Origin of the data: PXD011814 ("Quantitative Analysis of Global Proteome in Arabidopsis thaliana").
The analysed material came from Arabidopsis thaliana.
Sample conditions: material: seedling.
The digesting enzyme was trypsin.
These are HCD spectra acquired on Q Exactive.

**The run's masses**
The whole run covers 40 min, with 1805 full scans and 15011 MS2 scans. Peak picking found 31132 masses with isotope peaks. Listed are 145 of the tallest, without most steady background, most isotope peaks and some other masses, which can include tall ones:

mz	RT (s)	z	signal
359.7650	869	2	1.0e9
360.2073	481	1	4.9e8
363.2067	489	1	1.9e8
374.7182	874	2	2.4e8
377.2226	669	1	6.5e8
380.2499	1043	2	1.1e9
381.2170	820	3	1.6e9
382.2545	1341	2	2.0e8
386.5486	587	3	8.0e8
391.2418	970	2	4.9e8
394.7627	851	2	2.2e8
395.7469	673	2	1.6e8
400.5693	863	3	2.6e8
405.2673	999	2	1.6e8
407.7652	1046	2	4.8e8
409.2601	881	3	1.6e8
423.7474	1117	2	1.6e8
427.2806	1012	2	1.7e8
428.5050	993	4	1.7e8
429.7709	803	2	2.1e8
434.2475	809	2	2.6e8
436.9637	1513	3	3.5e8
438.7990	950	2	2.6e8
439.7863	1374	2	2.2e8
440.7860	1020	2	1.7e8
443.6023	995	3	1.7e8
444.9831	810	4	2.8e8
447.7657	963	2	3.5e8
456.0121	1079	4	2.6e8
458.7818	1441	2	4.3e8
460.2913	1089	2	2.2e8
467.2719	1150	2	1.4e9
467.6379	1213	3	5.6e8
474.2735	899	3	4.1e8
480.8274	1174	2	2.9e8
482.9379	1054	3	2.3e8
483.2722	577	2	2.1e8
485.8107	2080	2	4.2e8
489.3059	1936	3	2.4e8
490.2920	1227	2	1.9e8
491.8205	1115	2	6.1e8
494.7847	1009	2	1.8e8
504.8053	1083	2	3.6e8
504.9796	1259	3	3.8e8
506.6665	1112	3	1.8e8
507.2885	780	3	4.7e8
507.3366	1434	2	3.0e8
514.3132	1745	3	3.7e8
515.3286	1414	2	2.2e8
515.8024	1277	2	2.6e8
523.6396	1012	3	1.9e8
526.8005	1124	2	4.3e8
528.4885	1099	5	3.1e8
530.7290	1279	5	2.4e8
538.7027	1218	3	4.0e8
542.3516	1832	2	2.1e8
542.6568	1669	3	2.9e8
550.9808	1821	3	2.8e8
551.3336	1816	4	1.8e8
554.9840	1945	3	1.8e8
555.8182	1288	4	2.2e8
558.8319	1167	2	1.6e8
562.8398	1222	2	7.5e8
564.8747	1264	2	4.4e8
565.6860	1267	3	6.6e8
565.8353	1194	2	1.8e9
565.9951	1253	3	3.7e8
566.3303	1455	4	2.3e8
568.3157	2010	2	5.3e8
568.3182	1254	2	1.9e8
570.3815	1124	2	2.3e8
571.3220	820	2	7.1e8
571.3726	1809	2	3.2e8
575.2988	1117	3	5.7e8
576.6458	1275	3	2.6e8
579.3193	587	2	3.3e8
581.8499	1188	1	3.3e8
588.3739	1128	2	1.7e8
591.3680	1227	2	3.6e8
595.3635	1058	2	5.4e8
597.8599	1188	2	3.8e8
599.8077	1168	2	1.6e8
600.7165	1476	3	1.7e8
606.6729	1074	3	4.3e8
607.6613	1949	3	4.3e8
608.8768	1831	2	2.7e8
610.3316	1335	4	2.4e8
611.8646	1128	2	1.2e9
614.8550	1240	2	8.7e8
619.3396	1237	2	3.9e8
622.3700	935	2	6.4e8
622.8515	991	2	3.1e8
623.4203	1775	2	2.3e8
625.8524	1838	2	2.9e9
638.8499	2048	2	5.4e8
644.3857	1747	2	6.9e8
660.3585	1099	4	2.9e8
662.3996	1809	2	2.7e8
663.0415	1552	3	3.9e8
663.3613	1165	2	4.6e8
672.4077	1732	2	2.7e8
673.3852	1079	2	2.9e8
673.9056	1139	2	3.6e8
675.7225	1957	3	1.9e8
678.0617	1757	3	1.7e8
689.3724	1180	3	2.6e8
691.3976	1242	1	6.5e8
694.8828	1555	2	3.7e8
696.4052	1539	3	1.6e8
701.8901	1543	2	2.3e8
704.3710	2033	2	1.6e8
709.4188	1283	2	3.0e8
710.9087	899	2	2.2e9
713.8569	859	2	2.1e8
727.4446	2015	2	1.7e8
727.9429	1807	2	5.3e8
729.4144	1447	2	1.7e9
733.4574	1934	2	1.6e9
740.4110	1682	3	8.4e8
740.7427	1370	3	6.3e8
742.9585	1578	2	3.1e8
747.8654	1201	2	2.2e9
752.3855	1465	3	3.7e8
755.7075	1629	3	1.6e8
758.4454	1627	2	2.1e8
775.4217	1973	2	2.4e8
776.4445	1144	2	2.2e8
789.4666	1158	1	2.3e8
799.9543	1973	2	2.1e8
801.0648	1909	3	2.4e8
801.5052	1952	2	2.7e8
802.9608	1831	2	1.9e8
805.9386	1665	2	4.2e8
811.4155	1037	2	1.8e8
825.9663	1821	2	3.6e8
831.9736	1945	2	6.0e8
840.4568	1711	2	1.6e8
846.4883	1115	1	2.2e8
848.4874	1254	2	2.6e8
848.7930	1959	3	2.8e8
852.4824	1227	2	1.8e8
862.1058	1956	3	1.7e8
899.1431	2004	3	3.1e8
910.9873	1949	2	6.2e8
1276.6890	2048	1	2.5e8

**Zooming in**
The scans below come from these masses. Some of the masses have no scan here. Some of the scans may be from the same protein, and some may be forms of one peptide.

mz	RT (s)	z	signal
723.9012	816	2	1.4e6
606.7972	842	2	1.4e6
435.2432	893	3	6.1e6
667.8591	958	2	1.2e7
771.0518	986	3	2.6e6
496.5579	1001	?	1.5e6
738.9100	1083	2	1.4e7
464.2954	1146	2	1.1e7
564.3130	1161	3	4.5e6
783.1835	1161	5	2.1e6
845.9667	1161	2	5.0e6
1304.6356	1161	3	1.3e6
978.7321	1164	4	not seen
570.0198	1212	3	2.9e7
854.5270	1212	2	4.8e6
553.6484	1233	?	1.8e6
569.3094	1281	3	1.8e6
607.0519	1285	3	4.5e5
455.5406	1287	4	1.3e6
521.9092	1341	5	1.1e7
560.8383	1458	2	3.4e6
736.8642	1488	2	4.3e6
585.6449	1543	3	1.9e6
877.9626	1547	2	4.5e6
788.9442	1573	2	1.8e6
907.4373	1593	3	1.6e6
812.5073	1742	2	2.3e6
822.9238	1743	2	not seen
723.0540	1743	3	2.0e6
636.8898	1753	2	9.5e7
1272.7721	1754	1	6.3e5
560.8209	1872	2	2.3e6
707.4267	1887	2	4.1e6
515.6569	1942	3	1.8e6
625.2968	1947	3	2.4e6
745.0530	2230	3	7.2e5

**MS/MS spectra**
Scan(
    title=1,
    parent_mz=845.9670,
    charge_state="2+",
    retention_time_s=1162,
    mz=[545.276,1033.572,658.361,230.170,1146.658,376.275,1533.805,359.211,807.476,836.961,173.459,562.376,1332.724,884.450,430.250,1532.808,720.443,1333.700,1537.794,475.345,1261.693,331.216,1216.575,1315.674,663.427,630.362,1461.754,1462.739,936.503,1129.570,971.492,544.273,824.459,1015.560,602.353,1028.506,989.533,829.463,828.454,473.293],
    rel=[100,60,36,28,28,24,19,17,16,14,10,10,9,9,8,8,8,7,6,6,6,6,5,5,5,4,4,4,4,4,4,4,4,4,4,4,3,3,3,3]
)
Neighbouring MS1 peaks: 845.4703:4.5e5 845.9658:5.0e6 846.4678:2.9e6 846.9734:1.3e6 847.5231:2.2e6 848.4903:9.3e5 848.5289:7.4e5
Best candidate: [TMT6plex]-EADLPESGTSVK[TMT6plex] 99%
Protein: Protein WVD2-like 4 (WDL4, Q9SJ62)
Annotated peaks:
m/z 230.170: cleaved tag
m/z 331.216: a1
m/z 359.211: b1
m/z 376.275: y1
m/z 430.250: b2
m/z 475.345: y2
m/z 545.276: b3
m/z 562.376: y3
m/z 630.362: a4
m/z 658.361: b4
m/z 663.427: y4
m/z 720.443: y5
m/z 807.476: y6
m/z 836.961: precursor-18^2+
m/z 884.450: b6
m/z 936.503: y7
m/z 971.492: b7
m/z 1015.560: y8-18
m/z 1028.506: b8
m/z 1033.572: y8
m/z 1129.570: b9
m/z 1146.658: y9
m/z 1216.575: b10
m/z 1261.693: y10
m/z 1315.674: b11
m/z 1332.724: y11

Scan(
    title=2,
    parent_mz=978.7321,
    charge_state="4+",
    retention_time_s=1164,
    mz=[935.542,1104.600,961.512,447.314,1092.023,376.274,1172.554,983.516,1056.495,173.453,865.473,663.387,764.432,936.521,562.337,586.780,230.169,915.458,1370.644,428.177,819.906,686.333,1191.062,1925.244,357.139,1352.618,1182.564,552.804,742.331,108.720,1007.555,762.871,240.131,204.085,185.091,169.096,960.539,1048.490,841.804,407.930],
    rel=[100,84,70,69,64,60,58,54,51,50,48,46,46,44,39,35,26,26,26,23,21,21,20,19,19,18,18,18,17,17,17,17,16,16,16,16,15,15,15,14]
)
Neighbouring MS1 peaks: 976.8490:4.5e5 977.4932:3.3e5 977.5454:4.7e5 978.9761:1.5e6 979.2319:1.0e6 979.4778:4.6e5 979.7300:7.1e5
Best candidate: [TMT6plex]-AYGAEGHQEPTPGLGGGSTDAPTPSGDAPAATTTDAK[TMT6plex] 90%
Protein: hypothetical protein (AT9943_LOCUS7455, A0A7G2E8B7)
Annotated peaks:
m/z 169.096: int. AP
m/z 185.091: int. PS
m/z 230.169: cleaved tag
m/z 357.139: int. PSGD
m/z 376.274: y1
m/z 428.177: int. PSGDA
m/z 447.314: y2
m/z 552.804: y9^2+
m/z 562.337: y3
m/z 586.780: b9^2+
m/z 663.387: y4
m/z 762.871: b13^2+
m/z 764.432: y5
m/z 865.473: y6
m/z 915.458: b7
m/z 936.521: y7
m/z 1007.555: y8
m/z 1056.495: b20^2+
m/z 1092.023: b21^2+
m/z 1104.600: y9
m/z 1172.554: b9
m/z 1182.564: b23-17^2+
m/z 1191.062: b23^2+
m/z 1352.618: b11-18
m/z 1370.644: b11

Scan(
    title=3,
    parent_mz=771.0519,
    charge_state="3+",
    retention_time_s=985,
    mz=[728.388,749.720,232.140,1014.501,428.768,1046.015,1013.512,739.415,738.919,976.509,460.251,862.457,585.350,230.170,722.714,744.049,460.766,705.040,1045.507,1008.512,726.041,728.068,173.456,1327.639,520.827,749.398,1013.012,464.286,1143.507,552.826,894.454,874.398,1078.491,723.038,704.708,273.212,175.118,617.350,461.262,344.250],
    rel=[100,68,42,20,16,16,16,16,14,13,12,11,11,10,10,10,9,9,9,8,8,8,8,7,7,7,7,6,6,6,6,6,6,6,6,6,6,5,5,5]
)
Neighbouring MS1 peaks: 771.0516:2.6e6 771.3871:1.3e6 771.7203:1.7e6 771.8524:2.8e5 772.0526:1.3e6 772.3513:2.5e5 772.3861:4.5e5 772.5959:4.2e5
Best candidate: [TMT6plex]-AM[Oxidation]K[TMT6plex]DAIEGM[Oxidation]NGQDLDGR 90%
Protein: Glycine-rich RNA-binding protein 7 (RBG7, Q03250)
Annotated peaks:
m/z 175.118: y1
m/z 230.170: cleaved tag
m/z 232.140: y2
m/z 273.212: a1
m/z 460.251: y4
m/z 460.766: b4^2+
m/z 552.826: b6^2+
m/z 617.350: b7^2+
m/z 749.720: precursor-64^3+
m/z 874.398: y8

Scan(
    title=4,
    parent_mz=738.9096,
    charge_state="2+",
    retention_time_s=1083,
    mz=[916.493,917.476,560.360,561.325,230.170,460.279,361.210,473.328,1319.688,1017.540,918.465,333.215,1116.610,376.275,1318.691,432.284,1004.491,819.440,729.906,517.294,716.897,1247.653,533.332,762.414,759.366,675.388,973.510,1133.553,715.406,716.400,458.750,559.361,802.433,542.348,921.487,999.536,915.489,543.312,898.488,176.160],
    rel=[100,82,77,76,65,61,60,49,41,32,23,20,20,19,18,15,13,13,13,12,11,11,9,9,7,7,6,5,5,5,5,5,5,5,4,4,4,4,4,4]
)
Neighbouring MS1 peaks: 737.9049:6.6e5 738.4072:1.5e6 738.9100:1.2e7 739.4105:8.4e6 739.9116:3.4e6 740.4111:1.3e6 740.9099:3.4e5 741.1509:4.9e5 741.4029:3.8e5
Best candidate: unknown

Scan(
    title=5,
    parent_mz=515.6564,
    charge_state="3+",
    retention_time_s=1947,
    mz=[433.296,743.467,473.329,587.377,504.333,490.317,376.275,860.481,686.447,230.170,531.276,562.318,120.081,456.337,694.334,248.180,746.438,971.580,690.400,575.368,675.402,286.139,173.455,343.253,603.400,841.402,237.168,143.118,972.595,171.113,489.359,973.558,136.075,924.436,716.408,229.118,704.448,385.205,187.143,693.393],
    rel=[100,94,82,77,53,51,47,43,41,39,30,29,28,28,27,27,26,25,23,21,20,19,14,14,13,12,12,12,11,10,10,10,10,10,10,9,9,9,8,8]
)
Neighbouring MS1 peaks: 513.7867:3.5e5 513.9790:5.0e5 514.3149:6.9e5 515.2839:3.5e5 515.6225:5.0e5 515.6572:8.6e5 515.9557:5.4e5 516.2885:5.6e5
Best candidate: [TMT6plex]-FNAIANLVPK[TMT6plex] 99%
Protein: Root phototropism protein 2 (RPT2, Q682S0)
Annotated peaks:
m/z 120.081: imm(F)
m/z 230.170: cleaved tag
m/z 237.168: y2^2+
m/z 376.275: y1
m/z 473.329: y2
m/z 562.318: b3
m/z 675.402: b4
m/z 746.438: b5
m/z 860.481: b6
m/z 973.558: b7

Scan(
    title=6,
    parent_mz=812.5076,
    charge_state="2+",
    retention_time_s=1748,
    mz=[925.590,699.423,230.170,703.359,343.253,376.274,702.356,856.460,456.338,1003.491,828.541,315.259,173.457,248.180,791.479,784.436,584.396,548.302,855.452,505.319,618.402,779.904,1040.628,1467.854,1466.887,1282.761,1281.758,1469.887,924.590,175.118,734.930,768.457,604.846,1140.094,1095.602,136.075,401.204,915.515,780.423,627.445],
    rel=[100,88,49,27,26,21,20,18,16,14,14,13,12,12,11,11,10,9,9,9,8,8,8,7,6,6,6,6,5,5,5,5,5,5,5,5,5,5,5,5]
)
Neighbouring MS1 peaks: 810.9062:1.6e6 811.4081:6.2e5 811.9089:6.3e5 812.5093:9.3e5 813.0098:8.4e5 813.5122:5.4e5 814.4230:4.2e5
Best candidate: [TMT6plex]-ILQDPPLIEK[TMT6plex] 99%
Protein: CCG-binding protein 1 (MEE14, Q9XIM0)
Annotated peaks:
m/z 230.170: cleaved tag
m/z 315.259: a1
m/z 343.253: b1
m/z 376.274: y1
m/z 456.338: b2
m/z 505.319: y2
m/z 584.396: b3
m/z 618.402: y3
m/z 699.423: b4
m/z 828.541: y5
m/z 925.590: y6
m/z 1281.758: y9
m/z 1282.761: y9 13C

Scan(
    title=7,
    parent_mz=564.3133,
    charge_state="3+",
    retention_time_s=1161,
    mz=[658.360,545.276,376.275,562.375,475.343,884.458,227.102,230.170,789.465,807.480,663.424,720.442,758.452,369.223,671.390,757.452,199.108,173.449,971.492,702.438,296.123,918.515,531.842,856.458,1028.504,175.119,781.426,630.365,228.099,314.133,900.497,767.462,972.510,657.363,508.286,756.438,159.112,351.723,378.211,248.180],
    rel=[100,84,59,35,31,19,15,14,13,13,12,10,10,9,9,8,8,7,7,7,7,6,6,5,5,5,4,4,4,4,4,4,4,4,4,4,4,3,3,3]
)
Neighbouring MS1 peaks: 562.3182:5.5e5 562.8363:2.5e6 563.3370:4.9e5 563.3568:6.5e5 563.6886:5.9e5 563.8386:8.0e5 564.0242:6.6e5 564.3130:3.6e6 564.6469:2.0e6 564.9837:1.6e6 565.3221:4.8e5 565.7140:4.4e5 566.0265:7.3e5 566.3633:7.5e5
Same neutral mass as scan 1, in a different charge state and at about the same time. Recurring here: scan 1's b7, b8, y1, y2, y3, y4, y5 and y6.
Best candidate: [TMT6plex]-EADLPESGTSVK[TMT6plex] 99%
Protein: Protein WVD2-like 4 (WDL4, Q9SJ62)
Annotated peaks:
m/z 199.108: int. PE-28
m/z 227.102: int. PE
m/z 230.170: cleaved tag
m/z 296.123: int. PES-18
m/z 314.133: int. PES
m/z 351.723: y5-18^2+
m/z 376.275: y1
m/z 475.343: y2
m/z 508.286: y8-18^2+
m/z 545.276: b3
m/z 562.375: y3
m/z 630.365: a4
m/z 658.360: b4
m/z 663.424: y4
m/z 702.438: y5-18
m/z 720.442: y5
m/z 789.465: y6-18
m/z 807.480: y6
m/z 856.458: a6
m/z 884.458: b6
m/z 918.515: y7-18
m/z 971.492: b7
m/z 1028.504: b8

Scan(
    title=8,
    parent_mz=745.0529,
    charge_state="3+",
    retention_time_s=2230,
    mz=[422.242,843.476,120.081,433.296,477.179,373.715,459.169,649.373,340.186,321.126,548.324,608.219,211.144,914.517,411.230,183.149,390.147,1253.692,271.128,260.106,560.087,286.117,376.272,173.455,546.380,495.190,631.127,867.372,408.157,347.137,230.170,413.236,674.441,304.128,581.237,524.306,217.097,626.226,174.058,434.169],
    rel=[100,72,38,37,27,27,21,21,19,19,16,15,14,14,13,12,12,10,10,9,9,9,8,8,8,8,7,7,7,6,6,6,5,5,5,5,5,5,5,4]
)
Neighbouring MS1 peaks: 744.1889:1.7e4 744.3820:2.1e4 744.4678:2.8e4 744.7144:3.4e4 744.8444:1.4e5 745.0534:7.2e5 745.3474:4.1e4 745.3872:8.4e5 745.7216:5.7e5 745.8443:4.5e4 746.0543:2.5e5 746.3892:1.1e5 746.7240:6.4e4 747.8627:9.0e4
Best candidate: [Acetyl]-MFSSMQILPLEAPPTDGK[TMT6plex] 99%
Protein: Probable splicing factor 3A subunit 1 (At1g14650, Q8RXF1)
Annotated peaks:
m/z 120.081: imm(F)
m/z 174.058: b1
m/z 183.149: int. LP-28
m/z 211.144: int. LP
m/z 230.170: cleaved tag
m/z 260.106: int. MQ
m/z 321.126: b2
m/z 340.186: int. PLE
m/z 347.137: int. SMQ
m/z 373.715: y5^2+
m/z 376.272: y1
m/z 390.147: b3-18
m/z 408.157: b3
m/z 413.236: y6-18^2+
m/z 422.242: y6^2+
m/z 433.296: y2
m/z 434.169: int. SSMQ
m/z 477.179: b4-18
m/z 495.190: b4
m/z 548.324: y3
m/z 608.219: b5-18
m/z 626.226: b5
m/z 649.373: y4
m/z 843.476: y6
m/z 867.372: b7
m/z 914.517: y7
m/z 1253.692: y10

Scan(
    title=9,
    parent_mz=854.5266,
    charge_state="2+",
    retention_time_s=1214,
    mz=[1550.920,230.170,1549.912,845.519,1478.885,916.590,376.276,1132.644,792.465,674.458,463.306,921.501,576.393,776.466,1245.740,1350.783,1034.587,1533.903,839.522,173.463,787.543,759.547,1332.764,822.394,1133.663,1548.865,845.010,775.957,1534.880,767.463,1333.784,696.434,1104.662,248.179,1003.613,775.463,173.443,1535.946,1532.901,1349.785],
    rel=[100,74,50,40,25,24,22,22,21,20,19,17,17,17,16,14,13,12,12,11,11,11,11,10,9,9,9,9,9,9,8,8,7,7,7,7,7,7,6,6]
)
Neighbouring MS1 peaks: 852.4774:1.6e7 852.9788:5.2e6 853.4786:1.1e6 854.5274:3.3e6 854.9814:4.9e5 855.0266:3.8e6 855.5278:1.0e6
Best candidate: [TMT6plex]-SK[TMT6plex]IESELSK[TMT6plex] 99%
Protein: 14-3-3-like protein GF14 phi (GRF4, P46077)
Annotated peaks:
m/z 230.170: cleaved tag
m/z 376.276: y1
m/z 463.306: y2
m/z 576.393: y3
m/z 674.458: b2
m/z 696.434: y8^2+
m/z 759.547: a3
m/z 787.543: b3
m/z 792.465: y5
m/z 845.519: precursor-18^2+
m/z 916.590: b4
m/z 921.501: y6
m/z 1003.613: b5
m/z 1034.587: y7
m/z 1104.662: a6
m/z 1132.644: b6
m/z 1245.740: b7
m/z 1332.764: b8

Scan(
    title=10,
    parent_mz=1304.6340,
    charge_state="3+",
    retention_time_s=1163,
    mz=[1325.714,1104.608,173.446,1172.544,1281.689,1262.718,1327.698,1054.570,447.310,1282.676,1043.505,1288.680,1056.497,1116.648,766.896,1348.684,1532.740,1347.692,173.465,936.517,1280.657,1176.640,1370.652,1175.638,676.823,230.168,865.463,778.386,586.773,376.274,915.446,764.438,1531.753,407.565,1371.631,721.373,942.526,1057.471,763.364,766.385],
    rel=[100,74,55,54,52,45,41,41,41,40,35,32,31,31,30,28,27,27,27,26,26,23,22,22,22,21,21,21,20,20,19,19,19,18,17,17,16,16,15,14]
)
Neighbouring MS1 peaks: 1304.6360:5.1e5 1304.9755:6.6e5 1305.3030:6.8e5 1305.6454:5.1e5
Same neutral mass as scan 2, at another charge and at about the same time. The peaks in common include that scan's b11, b20^2+, y1, y2, y5, y6, y7 and y9.
Best candidate: [TMT6plex]-AYGAEGHQEPTPGLGGGSTDAPTPSGDAPAATTTDAK[TMT6plex] 90%
Protein: hypothetical protein (AT9943_LOCUS7455, A0A7G2E8B7)
Annotated peaks:
m/z 230.168: cleaved tag
m/z 376.274: y1
m/z 447.310: y2
m/z 586.773: b9^2+
m/z 676.823: b11-18^2+
m/z 721.373: b5
m/z 764.438: y5
m/z 766.385: y14^2+
m/z 778.386: b6
m/z 865.463: y6
m/z 915.446: b7
m/z 936.517: y7
m/z 1043.505: b8
m/z 1056.497: b20^2+
m/z 1104.608: y9
m/z 1172.544: b9
m/z 1175.638: y10
m/z 1176.640: y10 13C
m/z 1347.692: y12
m/z 1348.684: y12 13C
m/z 1370.652: b11
m/z 1531.753: y14

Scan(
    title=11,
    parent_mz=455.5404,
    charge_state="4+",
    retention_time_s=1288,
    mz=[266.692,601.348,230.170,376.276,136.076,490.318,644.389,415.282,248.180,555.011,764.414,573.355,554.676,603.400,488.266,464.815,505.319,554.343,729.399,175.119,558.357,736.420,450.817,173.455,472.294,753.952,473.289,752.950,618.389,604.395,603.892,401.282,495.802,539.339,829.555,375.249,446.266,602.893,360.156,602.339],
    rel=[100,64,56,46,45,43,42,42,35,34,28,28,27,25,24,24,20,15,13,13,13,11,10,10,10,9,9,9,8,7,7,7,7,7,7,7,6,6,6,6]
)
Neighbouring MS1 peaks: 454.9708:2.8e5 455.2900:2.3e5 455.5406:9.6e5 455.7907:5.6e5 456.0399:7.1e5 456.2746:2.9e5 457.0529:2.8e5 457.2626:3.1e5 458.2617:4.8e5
Best candidate: [TMT6plex]-K[TMT6plex]LEVPFDK[TMT6plex]R 98%
Protein: ABC transporter G family member 32 (ABCG32, O81016)
Annotated peaks:
m/z 175.119: y1
m/z 230.170: cleaved tag
m/z 266.692: y2^2+
m/z 360.156: int. PFD
m/z 415.282: b3^2+
m/z 446.266: y5^2+
m/z 464.815: b4^2+
m/z 495.802: y6^2+
m/z 644.389: b7^2+
m/z 829.555: b3

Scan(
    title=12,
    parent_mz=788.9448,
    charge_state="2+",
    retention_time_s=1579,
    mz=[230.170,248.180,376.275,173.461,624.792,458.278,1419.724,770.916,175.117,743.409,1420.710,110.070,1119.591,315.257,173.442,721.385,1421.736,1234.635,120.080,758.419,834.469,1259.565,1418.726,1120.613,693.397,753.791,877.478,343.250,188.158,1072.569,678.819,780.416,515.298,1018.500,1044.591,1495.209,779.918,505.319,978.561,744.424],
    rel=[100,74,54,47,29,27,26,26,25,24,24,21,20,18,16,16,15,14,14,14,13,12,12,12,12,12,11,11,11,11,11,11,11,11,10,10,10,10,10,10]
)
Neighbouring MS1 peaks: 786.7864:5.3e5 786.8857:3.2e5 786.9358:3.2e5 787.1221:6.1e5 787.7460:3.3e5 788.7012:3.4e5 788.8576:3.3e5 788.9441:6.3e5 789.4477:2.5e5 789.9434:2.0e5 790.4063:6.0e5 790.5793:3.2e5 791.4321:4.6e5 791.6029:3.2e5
Best candidate: [TMT6plex]-IDGLDISEEK[TMT6plex] 99%
Protein: Folylpolyglutamate synthase (FPGS2, F4J2K2)
Annotated peaks:
m/z 230.170: cleaved tag
m/z 315.257: a1
m/z 343.250: b1
m/z 376.275: y1
m/z 458.278: b2
m/z 505.319: y2
m/z 515.298: b3
m/z 721.385: y4
m/z 743.409: b5
m/z 780.416: precursor-17^2+
m/z 834.469: y5
m/z 1044.591: y7-18
m/z 1072.569: b8
m/z 1119.591: y8
m/z 1234.635: y9

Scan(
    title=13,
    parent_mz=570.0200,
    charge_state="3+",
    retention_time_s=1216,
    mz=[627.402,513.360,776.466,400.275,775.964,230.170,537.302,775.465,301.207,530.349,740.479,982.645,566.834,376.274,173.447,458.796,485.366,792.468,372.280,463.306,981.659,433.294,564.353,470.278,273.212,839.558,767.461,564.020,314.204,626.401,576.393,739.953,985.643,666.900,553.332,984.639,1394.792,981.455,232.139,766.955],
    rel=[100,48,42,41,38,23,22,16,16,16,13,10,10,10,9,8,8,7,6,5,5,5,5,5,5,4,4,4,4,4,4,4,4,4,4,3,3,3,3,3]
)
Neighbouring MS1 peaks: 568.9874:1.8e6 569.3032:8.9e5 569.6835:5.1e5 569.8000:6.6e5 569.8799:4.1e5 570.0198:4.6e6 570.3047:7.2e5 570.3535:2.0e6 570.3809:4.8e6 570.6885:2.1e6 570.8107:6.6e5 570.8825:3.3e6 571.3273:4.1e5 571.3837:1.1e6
The same neutral mass as scan 9, at another charge and at about the same time. The peaks in common include that scan's y1, y2, y3 and y5.
Best candidate: [TMT6plex]-SK[TMT6plex]IESELSK[TMT6plex] 90%
Protein: 14-3-3-like protein GF14 phi (GRF4, P46077)
Annotated peaks:
m/z 230.170: cleaved tag
m/z 376.274: y1
m/z 458.796: b4^2+
m/z 463.306: y2
m/z 564.020: precursor-18^3+
m/z 564.353: precursor-18^3+ 13C
m/z 566.834: b6^2+
m/z 576.393: y3
m/z 666.900: b8^2+
m/z 792.468: y5
Likely interfering peptide: [TMT6plex]-AVIPPGK[TMT6plex], 2+, precursor 570.38. Ions: b2 400.275, y2 433.294, b3 513.360, y3 530.349, y4 627.402, y6 839.558

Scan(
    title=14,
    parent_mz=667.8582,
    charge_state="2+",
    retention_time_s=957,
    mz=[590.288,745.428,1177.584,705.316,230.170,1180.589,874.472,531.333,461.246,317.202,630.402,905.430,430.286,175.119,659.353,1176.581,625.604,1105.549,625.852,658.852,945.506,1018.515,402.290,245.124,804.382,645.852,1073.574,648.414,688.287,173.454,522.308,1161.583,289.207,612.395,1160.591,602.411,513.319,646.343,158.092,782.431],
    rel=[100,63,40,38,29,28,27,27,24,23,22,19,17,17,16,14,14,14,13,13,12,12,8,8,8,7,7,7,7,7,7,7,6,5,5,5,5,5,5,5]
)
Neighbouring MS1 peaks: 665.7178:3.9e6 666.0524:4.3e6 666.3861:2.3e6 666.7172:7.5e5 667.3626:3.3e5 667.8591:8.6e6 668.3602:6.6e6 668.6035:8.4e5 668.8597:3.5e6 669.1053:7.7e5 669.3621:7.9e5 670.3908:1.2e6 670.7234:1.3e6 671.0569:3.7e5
Best candidate: [TMT6plex]-SITVN[Deamidated]EAQSR 99%
Protein: Glycine-rich RNA-binding protein 7 (RBG7, Q03250)
Annotated peaks:
m/z 158.092: y1-17
m/z 175.119: y1
m/z 230.170: cleaved tag
m/z 245.124: y2-17
m/z 289.207: a1
m/z 317.202: b1
m/z 402.290: a2
m/z 430.286: b2
m/z 461.246: y4
m/z 513.319: b3-18
m/z 531.333: b3
m/z 590.288: y5
m/z 602.411: a4
m/z 612.395: b4-18
m/z 630.402: b4
m/z 658.852: precursor-18^2+
m/z 659.353: precursor-18^2+ 13C
m/z 688.287: y6-17
m/z 705.316: y6
m/z 745.428: b5
m/z 804.382: y7
m/z 874.472: b6
m/z 905.430: y8
m/z 945.506: b7
m/z 1018.515: y9
m/z 1073.574: b8
m/z 1160.591: b9

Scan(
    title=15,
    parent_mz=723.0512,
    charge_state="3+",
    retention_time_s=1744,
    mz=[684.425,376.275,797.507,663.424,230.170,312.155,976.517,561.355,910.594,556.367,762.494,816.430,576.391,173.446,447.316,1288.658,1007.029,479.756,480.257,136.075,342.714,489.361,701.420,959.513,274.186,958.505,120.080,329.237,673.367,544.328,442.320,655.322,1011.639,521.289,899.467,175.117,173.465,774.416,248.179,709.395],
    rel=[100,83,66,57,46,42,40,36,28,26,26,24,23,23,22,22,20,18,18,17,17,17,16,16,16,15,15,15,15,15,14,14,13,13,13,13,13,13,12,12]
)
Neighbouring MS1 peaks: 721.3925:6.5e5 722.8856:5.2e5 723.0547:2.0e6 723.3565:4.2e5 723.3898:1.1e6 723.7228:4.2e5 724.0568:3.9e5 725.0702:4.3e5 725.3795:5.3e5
Best candidate: [TMT6plex]-VLNQLLTEM[Oxidation]DGM[Oxidation]NAK[TMT6plex] 99%
Protein: Cell division control protein 48 homolog A (CDC48A, P54609) (or a close relative)
Annotated peaks:
m/z 230.170: cleaved tag
m/z 329.237: b1
m/z 376.275: y1
m/z 442.320: b2
m/z 447.316: y2
m/z 544.328: y3-17
m/z 556.367: b3
m/z 561.355: y3
m/z 684.425: b4
m/z 797.507: b5
m/z 910.594: b6
m/z 1011.639: b7

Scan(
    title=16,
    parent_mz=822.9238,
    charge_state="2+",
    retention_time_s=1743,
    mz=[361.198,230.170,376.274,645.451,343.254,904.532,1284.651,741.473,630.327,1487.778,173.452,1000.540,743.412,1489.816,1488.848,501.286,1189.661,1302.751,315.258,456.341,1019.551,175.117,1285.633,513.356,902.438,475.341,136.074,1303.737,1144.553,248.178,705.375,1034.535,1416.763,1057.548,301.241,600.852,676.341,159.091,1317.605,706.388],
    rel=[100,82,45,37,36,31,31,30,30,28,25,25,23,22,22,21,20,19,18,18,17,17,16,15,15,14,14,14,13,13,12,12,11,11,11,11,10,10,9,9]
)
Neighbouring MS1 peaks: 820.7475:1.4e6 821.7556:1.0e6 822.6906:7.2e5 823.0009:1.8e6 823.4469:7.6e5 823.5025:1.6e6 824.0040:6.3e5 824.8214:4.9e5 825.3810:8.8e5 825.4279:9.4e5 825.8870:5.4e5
Best candidate: [TMT6plex]-VGDELPESIDWR 99%
Protein: Cysteine proteinase RD21A (RD21A, P43297)
Annotated peaks:
m/z 159.091: imm(W)
m/z 175.117: y1
m/z 230.170: cleaved tag
m/z 301.241: a1
m/z 361.198: y2
m/z 501.286: b3
m/z 630.327: b4
m/z 676.341: y5
m/z 743.412: b5
m/z 902.438: y7
m/z 1144.553: y9
m/z 1284.651: b10
Likely interfering peptide: [TMT6plex]-LIGIDGSDGIVK[TMT6plex], 2+, precursor 823.00. Ions: y1 376.274, b2 456.341, y2 475.341, b3 513.356, y4 645.451, b5 741.473, y7 904.532, y8 1019.551, y10 1189.661, y11 1302.751

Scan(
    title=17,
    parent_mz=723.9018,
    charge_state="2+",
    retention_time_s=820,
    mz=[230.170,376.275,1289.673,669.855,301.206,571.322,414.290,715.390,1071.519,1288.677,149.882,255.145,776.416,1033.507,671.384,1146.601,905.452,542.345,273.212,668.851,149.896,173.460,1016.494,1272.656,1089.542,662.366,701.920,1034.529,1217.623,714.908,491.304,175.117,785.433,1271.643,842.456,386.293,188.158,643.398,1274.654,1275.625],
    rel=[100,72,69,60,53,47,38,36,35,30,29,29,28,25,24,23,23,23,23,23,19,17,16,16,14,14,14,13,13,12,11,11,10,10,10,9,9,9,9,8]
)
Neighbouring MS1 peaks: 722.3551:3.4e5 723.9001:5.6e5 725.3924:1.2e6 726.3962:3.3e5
Best candidate: [TMT6plex]-AIQENGNDK[TMT6plex] 99%
Protein: UMP-CMP kinase 3 (UMK3, O04905)
Annotated peaks:
m/z 230.170: cleaved tag
m/z 273.212: a1
m/z 301.206: b1
m/z 376.275: y1
m/z 386.293: a2
m/z 414.290: b2
m/z 491.304: y2
m/z 542.345: b3
m/z 643.398: a4
m/z 662.366: y4
m/z 671.384: b4
m/z 715.390: precursor-17^2+
m/z 776.416: y5
m/z 785.433: b5
m/z 842.456: b6
m/z 905.452: y6
m/z 1016.494: y7-17
m/z 1033.507: y7
m/z 1071.519: b8
m/z 1146.601: y8

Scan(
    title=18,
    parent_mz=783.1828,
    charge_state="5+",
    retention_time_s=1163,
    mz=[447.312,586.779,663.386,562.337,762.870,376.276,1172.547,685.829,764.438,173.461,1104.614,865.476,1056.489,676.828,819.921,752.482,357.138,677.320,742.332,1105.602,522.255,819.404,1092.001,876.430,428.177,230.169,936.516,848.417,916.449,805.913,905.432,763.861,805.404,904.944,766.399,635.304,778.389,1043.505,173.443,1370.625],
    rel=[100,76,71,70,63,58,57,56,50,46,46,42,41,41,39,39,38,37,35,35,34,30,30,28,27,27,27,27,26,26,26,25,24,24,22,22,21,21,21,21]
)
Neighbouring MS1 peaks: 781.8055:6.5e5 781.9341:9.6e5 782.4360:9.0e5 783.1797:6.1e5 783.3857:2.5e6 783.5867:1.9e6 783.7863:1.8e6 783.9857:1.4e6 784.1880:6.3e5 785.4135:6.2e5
Same neutral mass as scan 10, at another charge and at about the same time. Recurring here: that scan's b20^2+, y1, y2, y5, y6, y7, y9 and y14^2+.
Best candidate: [TMT6plex]-AYGAEGHQEPTPGLGGGSTDAPTPSGDAPAATTTDAK[TMT6plex] 99%
Protein: hypothetical protein (AT9943_LOCUS7455, A0A7G2E8B7)
Annotated peaks:
m/z 230.169: cleaved tag
m/z 357.138: int. PSGD
m/z 376.276: y1
m/z 428.177: int. PSGDA
m/z 447.312: y2
m/z 522.255: b8^2+
m/z 562.337: y3
m/z 586.779: b9^2+
m/z 635.304: b10^2+
m/z 663.386: y4
m/z 676.828: b11-18^2+
m/z 677.320: b11-17^2+
m/z 685.829: b11^2+
m/z 762.870: b13^2+
m/z 764.438: y5
m/z 766.399: y14^2+
m/z 778.389: b6
m/z 819.404: b14^2+
m/z 865.476: y6
m/z 876.430: b16^2+
m/z 904.944: b17^2+
m/z 936.516: y7
m/z 1043.505: b8
m/z 1056.489: b20^2+
m/z 1092.001: b21^2+
m/z 1104.614: y9
m/z 1172.547: b9

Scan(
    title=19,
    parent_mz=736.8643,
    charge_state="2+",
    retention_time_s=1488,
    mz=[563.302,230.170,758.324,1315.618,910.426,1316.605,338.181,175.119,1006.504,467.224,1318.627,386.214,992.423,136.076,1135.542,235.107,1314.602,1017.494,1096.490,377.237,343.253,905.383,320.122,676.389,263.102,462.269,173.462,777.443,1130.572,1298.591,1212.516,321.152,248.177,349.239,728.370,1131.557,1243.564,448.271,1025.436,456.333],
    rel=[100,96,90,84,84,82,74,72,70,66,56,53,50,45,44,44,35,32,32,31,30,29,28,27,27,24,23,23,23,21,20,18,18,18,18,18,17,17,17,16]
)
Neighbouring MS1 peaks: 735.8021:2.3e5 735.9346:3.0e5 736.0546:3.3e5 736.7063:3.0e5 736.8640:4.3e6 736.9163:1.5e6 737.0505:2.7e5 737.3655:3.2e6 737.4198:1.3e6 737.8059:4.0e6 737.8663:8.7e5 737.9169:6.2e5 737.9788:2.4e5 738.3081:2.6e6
Best candidate: [TMT6plex]-FADLTNDEYR 99%
Protein: Cysteine proteinase RD21A (RD21A, P43297)
Annotated peaks:
m/z 136.076: imm(Y)
m/z 175.119: y1
m/z 230.170: cleaved tag
m/z 321.152: y2-17
m/z 338.181: y2
m/z 349.239: a1
m/z 377.237: b1
m/z 448.271: b2
m/z 467.224: y3
m/z 563.302: b3
m/z 676.389: b4
m/z 777.443: b5
m/z 910.426: y7
m/z 1006.504: b7
m/z 1025.436: y8
m/z 1096.490: y9
m/z 1135.542: b8
m/z 1298.591: b9

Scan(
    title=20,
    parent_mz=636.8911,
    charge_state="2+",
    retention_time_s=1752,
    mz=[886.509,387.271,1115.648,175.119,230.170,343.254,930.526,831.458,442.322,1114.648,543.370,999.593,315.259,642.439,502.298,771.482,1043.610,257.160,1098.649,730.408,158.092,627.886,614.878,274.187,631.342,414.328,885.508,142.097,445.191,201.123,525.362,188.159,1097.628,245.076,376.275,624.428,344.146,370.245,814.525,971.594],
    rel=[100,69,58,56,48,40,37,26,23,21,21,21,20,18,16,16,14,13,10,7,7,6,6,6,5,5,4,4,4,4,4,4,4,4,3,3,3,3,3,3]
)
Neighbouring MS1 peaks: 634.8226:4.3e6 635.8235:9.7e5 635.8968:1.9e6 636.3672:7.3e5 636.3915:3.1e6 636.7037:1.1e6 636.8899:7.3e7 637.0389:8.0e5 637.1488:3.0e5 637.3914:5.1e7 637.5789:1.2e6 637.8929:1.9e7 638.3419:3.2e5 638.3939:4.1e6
Best candidate: [TMT6plex]-LVTVEDIVR 99%
Protein: Probable phosphoglucomutase, cytoplasmic 2 (At1g70730, Q9SGC1)
Annotated peaks:
m/z 158.092: y1-17
m/z 175.119: y1
m/z 201.123: int. VT
m/z 230.170: cleaved tag
m/z 245.076: int. ED
m/z 257.160: y2-17
m/z 274.187: y2
m/z 315.259: a1
m/z 343.254: b1
m/z 344.146: int. VED
m/z 370.245: y3-17
m/z 387.271: y3
m/z 414.328: a2
m/z 442.322: b2
m/z 445.191: int. TVED
m/z 502.298: y4
m/z 525.362: b3-18
m/z 543.370: b3
m/z 624.428: b4-18
m/z 627.886: precursor-18^2+
m/z 631.342: y5
m/z 642.439: b4
m/z 730.408: y6
m/z 771.482: b5
m/z 831.458: y7
m/z 886.509: b6
m/z 930.526: y8
m/z 971.594: a7
m/z 999.593: b7

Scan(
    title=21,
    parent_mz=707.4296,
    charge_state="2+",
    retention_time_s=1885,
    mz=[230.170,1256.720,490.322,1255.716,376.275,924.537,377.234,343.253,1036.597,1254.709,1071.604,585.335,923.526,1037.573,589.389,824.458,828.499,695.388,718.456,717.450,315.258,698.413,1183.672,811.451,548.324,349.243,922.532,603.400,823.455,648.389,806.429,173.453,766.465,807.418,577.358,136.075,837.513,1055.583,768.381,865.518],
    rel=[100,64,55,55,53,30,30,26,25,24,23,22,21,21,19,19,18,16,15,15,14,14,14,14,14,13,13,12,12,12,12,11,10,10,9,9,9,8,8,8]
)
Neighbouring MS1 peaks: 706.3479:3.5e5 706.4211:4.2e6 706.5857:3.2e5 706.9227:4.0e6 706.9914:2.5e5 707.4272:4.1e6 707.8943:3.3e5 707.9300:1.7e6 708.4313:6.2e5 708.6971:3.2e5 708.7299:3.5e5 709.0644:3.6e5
Best candidate: [TMT6plex]-LFSAYLNK[TMT6plex] 99%
Protein: Aspartokinase 2, chloroplastic (AK2, O23653)
Annotated peaks:
m/z 136.075: imm(Y)
m/z 230.170: cleaved tag
m/z 315.258: a1
m/z 343.253: b1
m/z 376.275: y1
m/z 490.322: b2
m/z 577.358: b3
m/z 603.400: y3
m/z 648.389: b4
m/z 698.413: precursor-18^2+
m/z 766.465: y4
m/z 811.451: b5
m/z 837.513: y5
m/z 924.537: b6
m/z 1071.604: y7

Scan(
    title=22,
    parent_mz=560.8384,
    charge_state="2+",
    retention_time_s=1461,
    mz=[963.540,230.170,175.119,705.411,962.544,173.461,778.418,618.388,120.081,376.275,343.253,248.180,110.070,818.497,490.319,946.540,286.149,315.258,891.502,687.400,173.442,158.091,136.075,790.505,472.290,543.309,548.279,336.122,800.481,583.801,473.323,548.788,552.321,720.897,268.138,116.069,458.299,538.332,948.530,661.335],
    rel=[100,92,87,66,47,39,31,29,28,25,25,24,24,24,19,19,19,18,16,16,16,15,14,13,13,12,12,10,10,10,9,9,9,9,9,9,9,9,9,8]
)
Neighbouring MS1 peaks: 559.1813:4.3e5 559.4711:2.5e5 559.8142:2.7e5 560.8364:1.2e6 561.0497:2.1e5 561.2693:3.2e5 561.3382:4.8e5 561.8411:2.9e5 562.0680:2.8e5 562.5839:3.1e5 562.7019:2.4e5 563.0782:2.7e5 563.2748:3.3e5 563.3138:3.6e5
Best candidate: [TMT6plex]-LFQSIQR 99%
Protein: COX VIIa-like protein (C24_LOCUS18713, A0A5S9XUR7)
Annotated peaks:
m/z 120.081: imm(F)
m/z 158.091: y1-17
m/z 175.119: y1
m/z 230.170: cleaved tag
m/z 286.149: y2-17
m/z 315.258: a1
m/z 343.253: b1
m/z 490.319: b2
m/z 552.321: precursor-17^2+
m/z 687.400: b4-18
m/z 705.411: b4
m/z 778.418: y6
m/z 790.505: a5
m/z 800.481: b5-18
m/z 818.497: b5

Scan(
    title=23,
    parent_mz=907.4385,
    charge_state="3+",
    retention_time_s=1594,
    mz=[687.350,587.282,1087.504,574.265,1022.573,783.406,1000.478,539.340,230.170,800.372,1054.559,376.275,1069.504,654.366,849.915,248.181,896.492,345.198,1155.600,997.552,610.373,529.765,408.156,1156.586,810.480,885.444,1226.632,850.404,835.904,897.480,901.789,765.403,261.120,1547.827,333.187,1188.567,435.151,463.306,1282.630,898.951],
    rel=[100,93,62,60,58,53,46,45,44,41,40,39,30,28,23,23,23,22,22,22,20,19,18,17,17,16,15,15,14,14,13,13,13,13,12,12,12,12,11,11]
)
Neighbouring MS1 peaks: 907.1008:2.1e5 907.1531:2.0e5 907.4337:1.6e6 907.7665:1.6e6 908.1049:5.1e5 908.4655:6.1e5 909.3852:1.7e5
Best candidate: [TMT6plex]-DNDLPTDSPYM[Oxidation]ATGTLEDYK[TMT6plex] 99%
Protein: hypothetical protein (AT9943_LOCUS7455, A0A7G2E8B7)
Annotated peaks:
m/z 230.170: cleaved tag
m/z 345.198: b1
m/z 376.275: y1
m/z 408.156: int. PYM[Oxidation]
m/z 539.340: y2
m/z 574.265: b3
m/z 654.366: y3
m/z 687.350: b4
m/z 765.403: y4-18
m/z 783.406: y4
m/z 885.444: b6
m/z 896.492: y5
m/z 997.552: y6
m/z 1000.478: b7
m/z 1054.559: y7
m/z 1069.504: b8-18
m/z 1087.504: b8
m/z 1155.600: y8
m/z 1188.567: y19^2+
m/z 1226.632: y9

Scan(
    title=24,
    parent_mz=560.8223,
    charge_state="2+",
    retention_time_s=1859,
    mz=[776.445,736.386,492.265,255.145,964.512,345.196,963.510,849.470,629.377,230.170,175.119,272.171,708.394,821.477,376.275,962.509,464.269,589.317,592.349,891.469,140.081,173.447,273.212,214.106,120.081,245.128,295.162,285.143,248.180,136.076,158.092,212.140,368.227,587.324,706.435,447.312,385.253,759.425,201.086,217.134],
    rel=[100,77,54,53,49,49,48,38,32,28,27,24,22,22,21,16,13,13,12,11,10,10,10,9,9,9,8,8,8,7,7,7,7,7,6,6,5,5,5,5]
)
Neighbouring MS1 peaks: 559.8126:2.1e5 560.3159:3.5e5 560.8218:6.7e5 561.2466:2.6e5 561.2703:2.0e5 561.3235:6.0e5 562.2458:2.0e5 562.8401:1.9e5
Best candidate: [TMT6plex]-DFPFLPR 99%
Protein: Flavin-containing monooxygenase FMO GS-OX3 (FMOGS-OX3, Q9SXE1)
Annotated peaks:
m/z 120.081: imm(F)
m/z 158.092: y1-17
m/z 175.119: y1
m/z 217.134: int. FP-28
m/z 230.170: cleaved tag
m/z 245.128: int. FP
m/z 255.145: y2-17
m/z 272.171: y2
m/z 345.196: b1
m/z 368.227: y3-17
m/z 385.253: y3
m/z 464.269: a2
m/z 492.265: b2
m/z 589.317: b3
m/z 629.377: y5
m/z 708.394: a4
m/z 736.386: b4
m/z 759.425: y6-17
m/z 776.445: y6
m/z 821.477: a5
m/z 849.470: b5

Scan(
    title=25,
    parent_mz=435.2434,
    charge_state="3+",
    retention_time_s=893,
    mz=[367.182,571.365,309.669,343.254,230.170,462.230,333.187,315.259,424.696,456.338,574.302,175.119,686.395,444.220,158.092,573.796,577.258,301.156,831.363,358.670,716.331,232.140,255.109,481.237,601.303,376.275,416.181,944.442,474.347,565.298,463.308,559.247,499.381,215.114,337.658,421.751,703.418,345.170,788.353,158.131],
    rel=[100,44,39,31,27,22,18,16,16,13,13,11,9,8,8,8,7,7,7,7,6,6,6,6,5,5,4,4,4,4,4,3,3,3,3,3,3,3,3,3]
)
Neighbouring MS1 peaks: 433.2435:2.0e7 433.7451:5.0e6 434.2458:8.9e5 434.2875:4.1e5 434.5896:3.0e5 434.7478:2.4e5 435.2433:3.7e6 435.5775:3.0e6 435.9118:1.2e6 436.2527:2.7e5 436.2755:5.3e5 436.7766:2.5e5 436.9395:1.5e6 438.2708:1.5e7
Best candidate: [TMT6plex]-IIN[Deamidated]DRETGR 99%
Protein: Glycine-rich RNA-binding protein 7 (RBG7, Q03250)
Annotated peaks:
m/z 158.092: y1-17
m/z 175.119: y1
m/z 215.114: y2-17
m/z 230.170: cleaved tag
m/z 232.140: y2
m/z 301.156: y5-17^2+
m/z 309.669: y5^2+
m/z 315.259: a1
m/z 333.187: y3
m/z 343.254: b1
m/z 358.670: y6-17^2+
m/z 367.182: y6^2+
m/z 416.181: y7-17^2+
m/z 421.751: b5^2+
m/z 424.696: y7^2+
m/z 444.220: y4-18
m/z 456.338: b2
m/z 462.230: y4
m/z 481.237: y8^2+
m/z 571.365: b3
m/z 601.303: y5-17
m/z 686.395: b4
m/z 716.331: y6-17
m/z 831.363: y7-17
m/z 944.442: y8-17

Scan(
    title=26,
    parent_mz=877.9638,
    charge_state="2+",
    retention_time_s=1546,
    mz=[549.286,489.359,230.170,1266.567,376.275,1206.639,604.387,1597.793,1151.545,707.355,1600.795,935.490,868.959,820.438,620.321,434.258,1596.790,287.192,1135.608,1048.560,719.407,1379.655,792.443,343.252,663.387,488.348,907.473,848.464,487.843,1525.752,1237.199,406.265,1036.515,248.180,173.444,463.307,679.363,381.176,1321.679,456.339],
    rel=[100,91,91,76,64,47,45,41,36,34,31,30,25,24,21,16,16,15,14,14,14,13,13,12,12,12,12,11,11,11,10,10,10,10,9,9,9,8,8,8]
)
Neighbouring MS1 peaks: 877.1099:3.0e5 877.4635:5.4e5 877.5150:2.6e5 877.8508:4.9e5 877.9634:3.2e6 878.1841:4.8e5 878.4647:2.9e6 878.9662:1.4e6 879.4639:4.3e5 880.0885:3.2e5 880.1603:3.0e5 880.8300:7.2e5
Best candidate: [TMT6plex]-GFDASLSEDDIK[TMT6plex] 99%
Protein: Nucleolin 1 (NUCL1, Q9FVQ1)
Annotated peaks:
m/z 230.170: cleaved tag
m/z 287.192: b1
m/z 376.275: y1
m/z 406.265: a2
m/z 434.258: b2
m/z 489.359: y2
m/z 549.286: b3
m/z 604.387: y3
m/z 620.321: b4
m/z 679.363: a5
m/z 707.355: b5
m/z 719.407: y4
m/z 792.443: a6
m/z 820.438: b6
m/z 848.464: y5
m/z 868.959: precursor-18^2+
m/z 907.473: b7
m/z 935.490: y6
m/z 1036.515: b8
m/z 1048.560: y7
m/z 1135.608: y8
m/z 1151.545: b9
m/z 1206.639: y9
m/z 1266.567: b10
m/z 1321.679: y10
m/z 1379.655: b11

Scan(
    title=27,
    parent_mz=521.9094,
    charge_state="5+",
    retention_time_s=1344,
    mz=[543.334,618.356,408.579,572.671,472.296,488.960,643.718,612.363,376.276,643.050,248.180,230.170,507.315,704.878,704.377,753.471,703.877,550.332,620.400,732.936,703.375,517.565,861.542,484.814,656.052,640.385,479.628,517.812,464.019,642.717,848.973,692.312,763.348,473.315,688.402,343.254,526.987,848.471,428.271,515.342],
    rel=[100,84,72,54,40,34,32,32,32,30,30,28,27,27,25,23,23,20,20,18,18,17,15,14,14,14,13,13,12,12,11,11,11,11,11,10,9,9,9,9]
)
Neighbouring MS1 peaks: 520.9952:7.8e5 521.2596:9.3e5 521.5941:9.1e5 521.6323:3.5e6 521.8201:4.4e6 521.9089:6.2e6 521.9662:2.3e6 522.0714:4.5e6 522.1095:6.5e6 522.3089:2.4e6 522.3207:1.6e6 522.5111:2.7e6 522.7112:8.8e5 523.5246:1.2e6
Best candidate: no peptide assigned

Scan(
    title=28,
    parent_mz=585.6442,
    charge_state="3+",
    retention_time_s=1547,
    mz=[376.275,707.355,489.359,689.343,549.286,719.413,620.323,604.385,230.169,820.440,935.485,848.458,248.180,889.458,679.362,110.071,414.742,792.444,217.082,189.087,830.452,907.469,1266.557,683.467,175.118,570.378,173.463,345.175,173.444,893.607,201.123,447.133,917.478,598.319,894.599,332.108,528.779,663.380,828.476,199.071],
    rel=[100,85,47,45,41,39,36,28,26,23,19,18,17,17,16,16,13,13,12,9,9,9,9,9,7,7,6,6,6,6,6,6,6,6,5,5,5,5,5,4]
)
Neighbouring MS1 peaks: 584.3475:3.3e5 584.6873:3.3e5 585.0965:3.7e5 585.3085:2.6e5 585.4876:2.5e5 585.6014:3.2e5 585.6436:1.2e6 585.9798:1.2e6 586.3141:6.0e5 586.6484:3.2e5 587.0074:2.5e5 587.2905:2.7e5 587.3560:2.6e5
The same neutral mass as scan 26, in a different charge state and at about the same time. Recurring here: scan 26's b7, b10, y1, y2, y3, y4, y5 and y6.
Best candidate: [TMT6plex]-GFDASLSEDDIK[TMT6plex] 99%
Protein: Nucleolin 1 (NUCL1, Q9FVQ1)
Annotated peaks:
m/z 189.087: int. SE-28
m/z 199.071: int. SE-18
m/z 201.123: int. SL
m/z 217.082: int. SE
m/z 230.169: cleaved tag
m/z 332.108: int. SED
m/z 376.275: y1
m/z 447.133: int. SEDD
m/z 489.359: y2
m/z 549.286: b3
m/z 604.385: y3
m/z 620.323: b4
m/z 679.362: a5
m/z 689.343: b5-18
m/z 707.355: b5
m/z 719.413: y4
m/z 792.444: a6
m/z 820.440: b6
m/z 830.452: y5-18
m/z 848.458: y5
m/z 889.458: b7-18
m/z 907.469: b7
m/z 917.478: y6-18
m/z 935.485: y6
m/z 1266.557: b10

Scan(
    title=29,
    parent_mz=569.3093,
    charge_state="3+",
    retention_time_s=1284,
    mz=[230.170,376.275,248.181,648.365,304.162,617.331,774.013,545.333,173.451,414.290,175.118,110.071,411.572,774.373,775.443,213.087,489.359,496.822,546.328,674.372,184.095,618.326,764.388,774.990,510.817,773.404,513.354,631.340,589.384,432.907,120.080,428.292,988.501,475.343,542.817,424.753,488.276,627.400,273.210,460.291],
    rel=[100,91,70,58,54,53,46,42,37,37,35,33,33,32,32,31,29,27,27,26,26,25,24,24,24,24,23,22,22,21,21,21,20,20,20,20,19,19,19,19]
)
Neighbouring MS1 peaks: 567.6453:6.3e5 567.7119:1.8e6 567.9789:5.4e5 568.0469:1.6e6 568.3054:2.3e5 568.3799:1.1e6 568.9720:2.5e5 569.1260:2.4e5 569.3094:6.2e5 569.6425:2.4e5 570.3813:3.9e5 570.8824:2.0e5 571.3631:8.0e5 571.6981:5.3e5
Best candidate: [TMT6plex]-AIMEQQGVVVDER isolated at M+3 98%
Protein: Putative peptide transporter protein (At1g64500, Q8VZN7)
Annotated peaks:
m/z 175.118: y1
m/z 230.170: cleaved tag
m/z 273.210: a1
m/z 304.162: y2
m/z 414.290: b2
m/z 545.333: b3
m/z 617.331: y5
m/z 674.372: b4
m/z 773.404: y7

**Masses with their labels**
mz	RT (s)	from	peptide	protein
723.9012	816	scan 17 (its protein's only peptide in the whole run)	[TMT6plex]-AIQENGNDK[TMT6plex]	UMK3 (rests on one peptide)
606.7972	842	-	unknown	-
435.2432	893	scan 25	[TMT6plex]-IIN[Deamidated]DRETGR	RBG7
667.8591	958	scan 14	[TMT6plex]-SITVN[Deamidated]EAQSR	RBG7
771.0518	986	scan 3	[TMT6plex]-AM[Oxidation]K[TMT6plex]DAIEGM[Oxidation]NGQDLDGR	RBG7
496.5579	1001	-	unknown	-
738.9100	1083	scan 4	unknown	-
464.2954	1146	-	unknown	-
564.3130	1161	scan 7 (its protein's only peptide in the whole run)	[TMT6plex]-EADLPESGTSVK[TMT6plex]	WDL4 (rests on one peptide)
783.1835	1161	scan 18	[TMT6plex]-AYGAEGHQEPTPGLGGGSTDAPTPSGDAPAATTTDAK[TMT6plex]	hypothetical protein (A0A7G2E8B7)
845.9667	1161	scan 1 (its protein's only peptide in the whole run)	[TMT6plex]-EADLPESGTSVK[TMT6plex]	WDL4 (rests on one peptide)
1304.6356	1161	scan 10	[TMT6plex]-AYGAEGHQEPTPGLGGGSTDAPTPSGDAPAATTTDAK[TMT6plex]	hypothetical protein (A0A7G2E8B7)
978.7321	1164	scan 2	[TMT6plex]-AYGAEGHQEPTPGLGGGSTDAPTPSGDAPAATTTDAK[TMT6plex]	hypothetical protein (A0A7G2E8B7)
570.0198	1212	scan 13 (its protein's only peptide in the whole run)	[TMT6plex]-SK[TMT6plex]IESELSK[TMT6plex]	GRF4 (rests on one peptide)
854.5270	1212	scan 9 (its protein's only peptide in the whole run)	[TMT6plex]-SK[TMT6plex]IESELSK[TMT6plex]	GRF4 (rests on one peptide)
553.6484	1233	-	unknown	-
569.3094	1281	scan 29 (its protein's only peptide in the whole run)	[TMT6plex]-AIMEQQGVVVDER isolated at M+3	Putative peptide transporter protein (Q8VZN7) (rests on one peptide)
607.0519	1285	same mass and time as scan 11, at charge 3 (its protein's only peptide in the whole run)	[TMT6plex]-K[TMT6plex]LEVPFDK[TMT6plex]R	ABCG32 (rests on one peptide)
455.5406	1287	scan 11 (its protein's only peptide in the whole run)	[TMT6plex]-K[TMT6plex]LEVPFDK[TMT6plex]R	ABCG32 (rests on one peptide)
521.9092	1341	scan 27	unknown	-
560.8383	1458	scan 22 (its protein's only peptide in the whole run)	[TMT6plex]-LFQSIQR	COX VIIa-like protein (A0A5S9XUR7) (rests on one peptide)
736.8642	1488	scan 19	[TMT6plex]-FADLTNDEYR	RD21A
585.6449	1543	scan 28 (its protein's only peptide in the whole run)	[TMT6plex]-GFDASLSEDDIK[TMT6plex]	NUCL1 (rests on one peptide)
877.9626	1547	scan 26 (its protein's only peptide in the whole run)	[TMT6plex]-GFDASLSEDDIK[TMT6plex]	NUCL1 (rests on one peptide)
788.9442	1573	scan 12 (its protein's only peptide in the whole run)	[TMT6plex]-IDGLDISEEK[TMT6plex]	FPGS2 (rests on one peptide)
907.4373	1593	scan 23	[TMT6plex]-DNDLPTDSPYM[Oxidation]ATGTLEDYK[TMT6plex]	hypothetical protein (A0A7G2E8B7)
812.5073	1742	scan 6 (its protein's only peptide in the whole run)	[TMT6plex]-ILQDPPLIEK[TMT6plex]	MEE14 (rests on one peptide)
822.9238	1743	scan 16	[TMT6plex]-VGDELPESIDWR	RD21A
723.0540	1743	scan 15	[TMT6plex]-VLNQLLTEM[Oxidation]DGM[Oxidation]NAK[TMT6plex]	CDC48A (or a close relative)
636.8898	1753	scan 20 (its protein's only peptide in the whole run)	[TMT6plex]-LVTVEDIVR	At1g70730 (rests on one peptide)
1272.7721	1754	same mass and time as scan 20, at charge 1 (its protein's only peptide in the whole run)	[TMT6plex]-LVTVEDIVR	At1g70730 (rests on one peptide)
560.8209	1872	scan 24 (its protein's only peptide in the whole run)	[TMT6plex]-DFPFLPR	FMOGS-OX3 (rests on one peptide)
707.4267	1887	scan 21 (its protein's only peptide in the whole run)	[TMT6plex]-LFSAYLNK[TMT6plex]	AK2 (rests on one peptide)
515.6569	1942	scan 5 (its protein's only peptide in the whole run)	[TMT6plex]-FNAIANLVPK[TMT6plex]	RPT2 (rests on one peptide)
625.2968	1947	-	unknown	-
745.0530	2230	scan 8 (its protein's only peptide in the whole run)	[Acetyl]-MFSSMQILPLEAPPTDGK[TMT6plex]	At1g14650 (rests on one peptide)

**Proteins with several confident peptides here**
- Scans 2, 10, 18 and 23: 2 peptides of hypothetical protein (AT9943_LOCUS7455, A0A7G2E8B7). These scans cover residues 111-130 and 133-169 of its 171 residues.
- Scans 3, 14 and 25: 3 peptides of Glycine-rich RNA-binding protein 7 (RBG7, Q03250). These scans cover residues 39-47 and 61-87 of its 176 residues.
- Scans 16 and 19: 2 peptides of Cysteine proteinase RD21A (RD21A, P43297). These scans cover residues 100-109 and 133-144 of its 462 residues.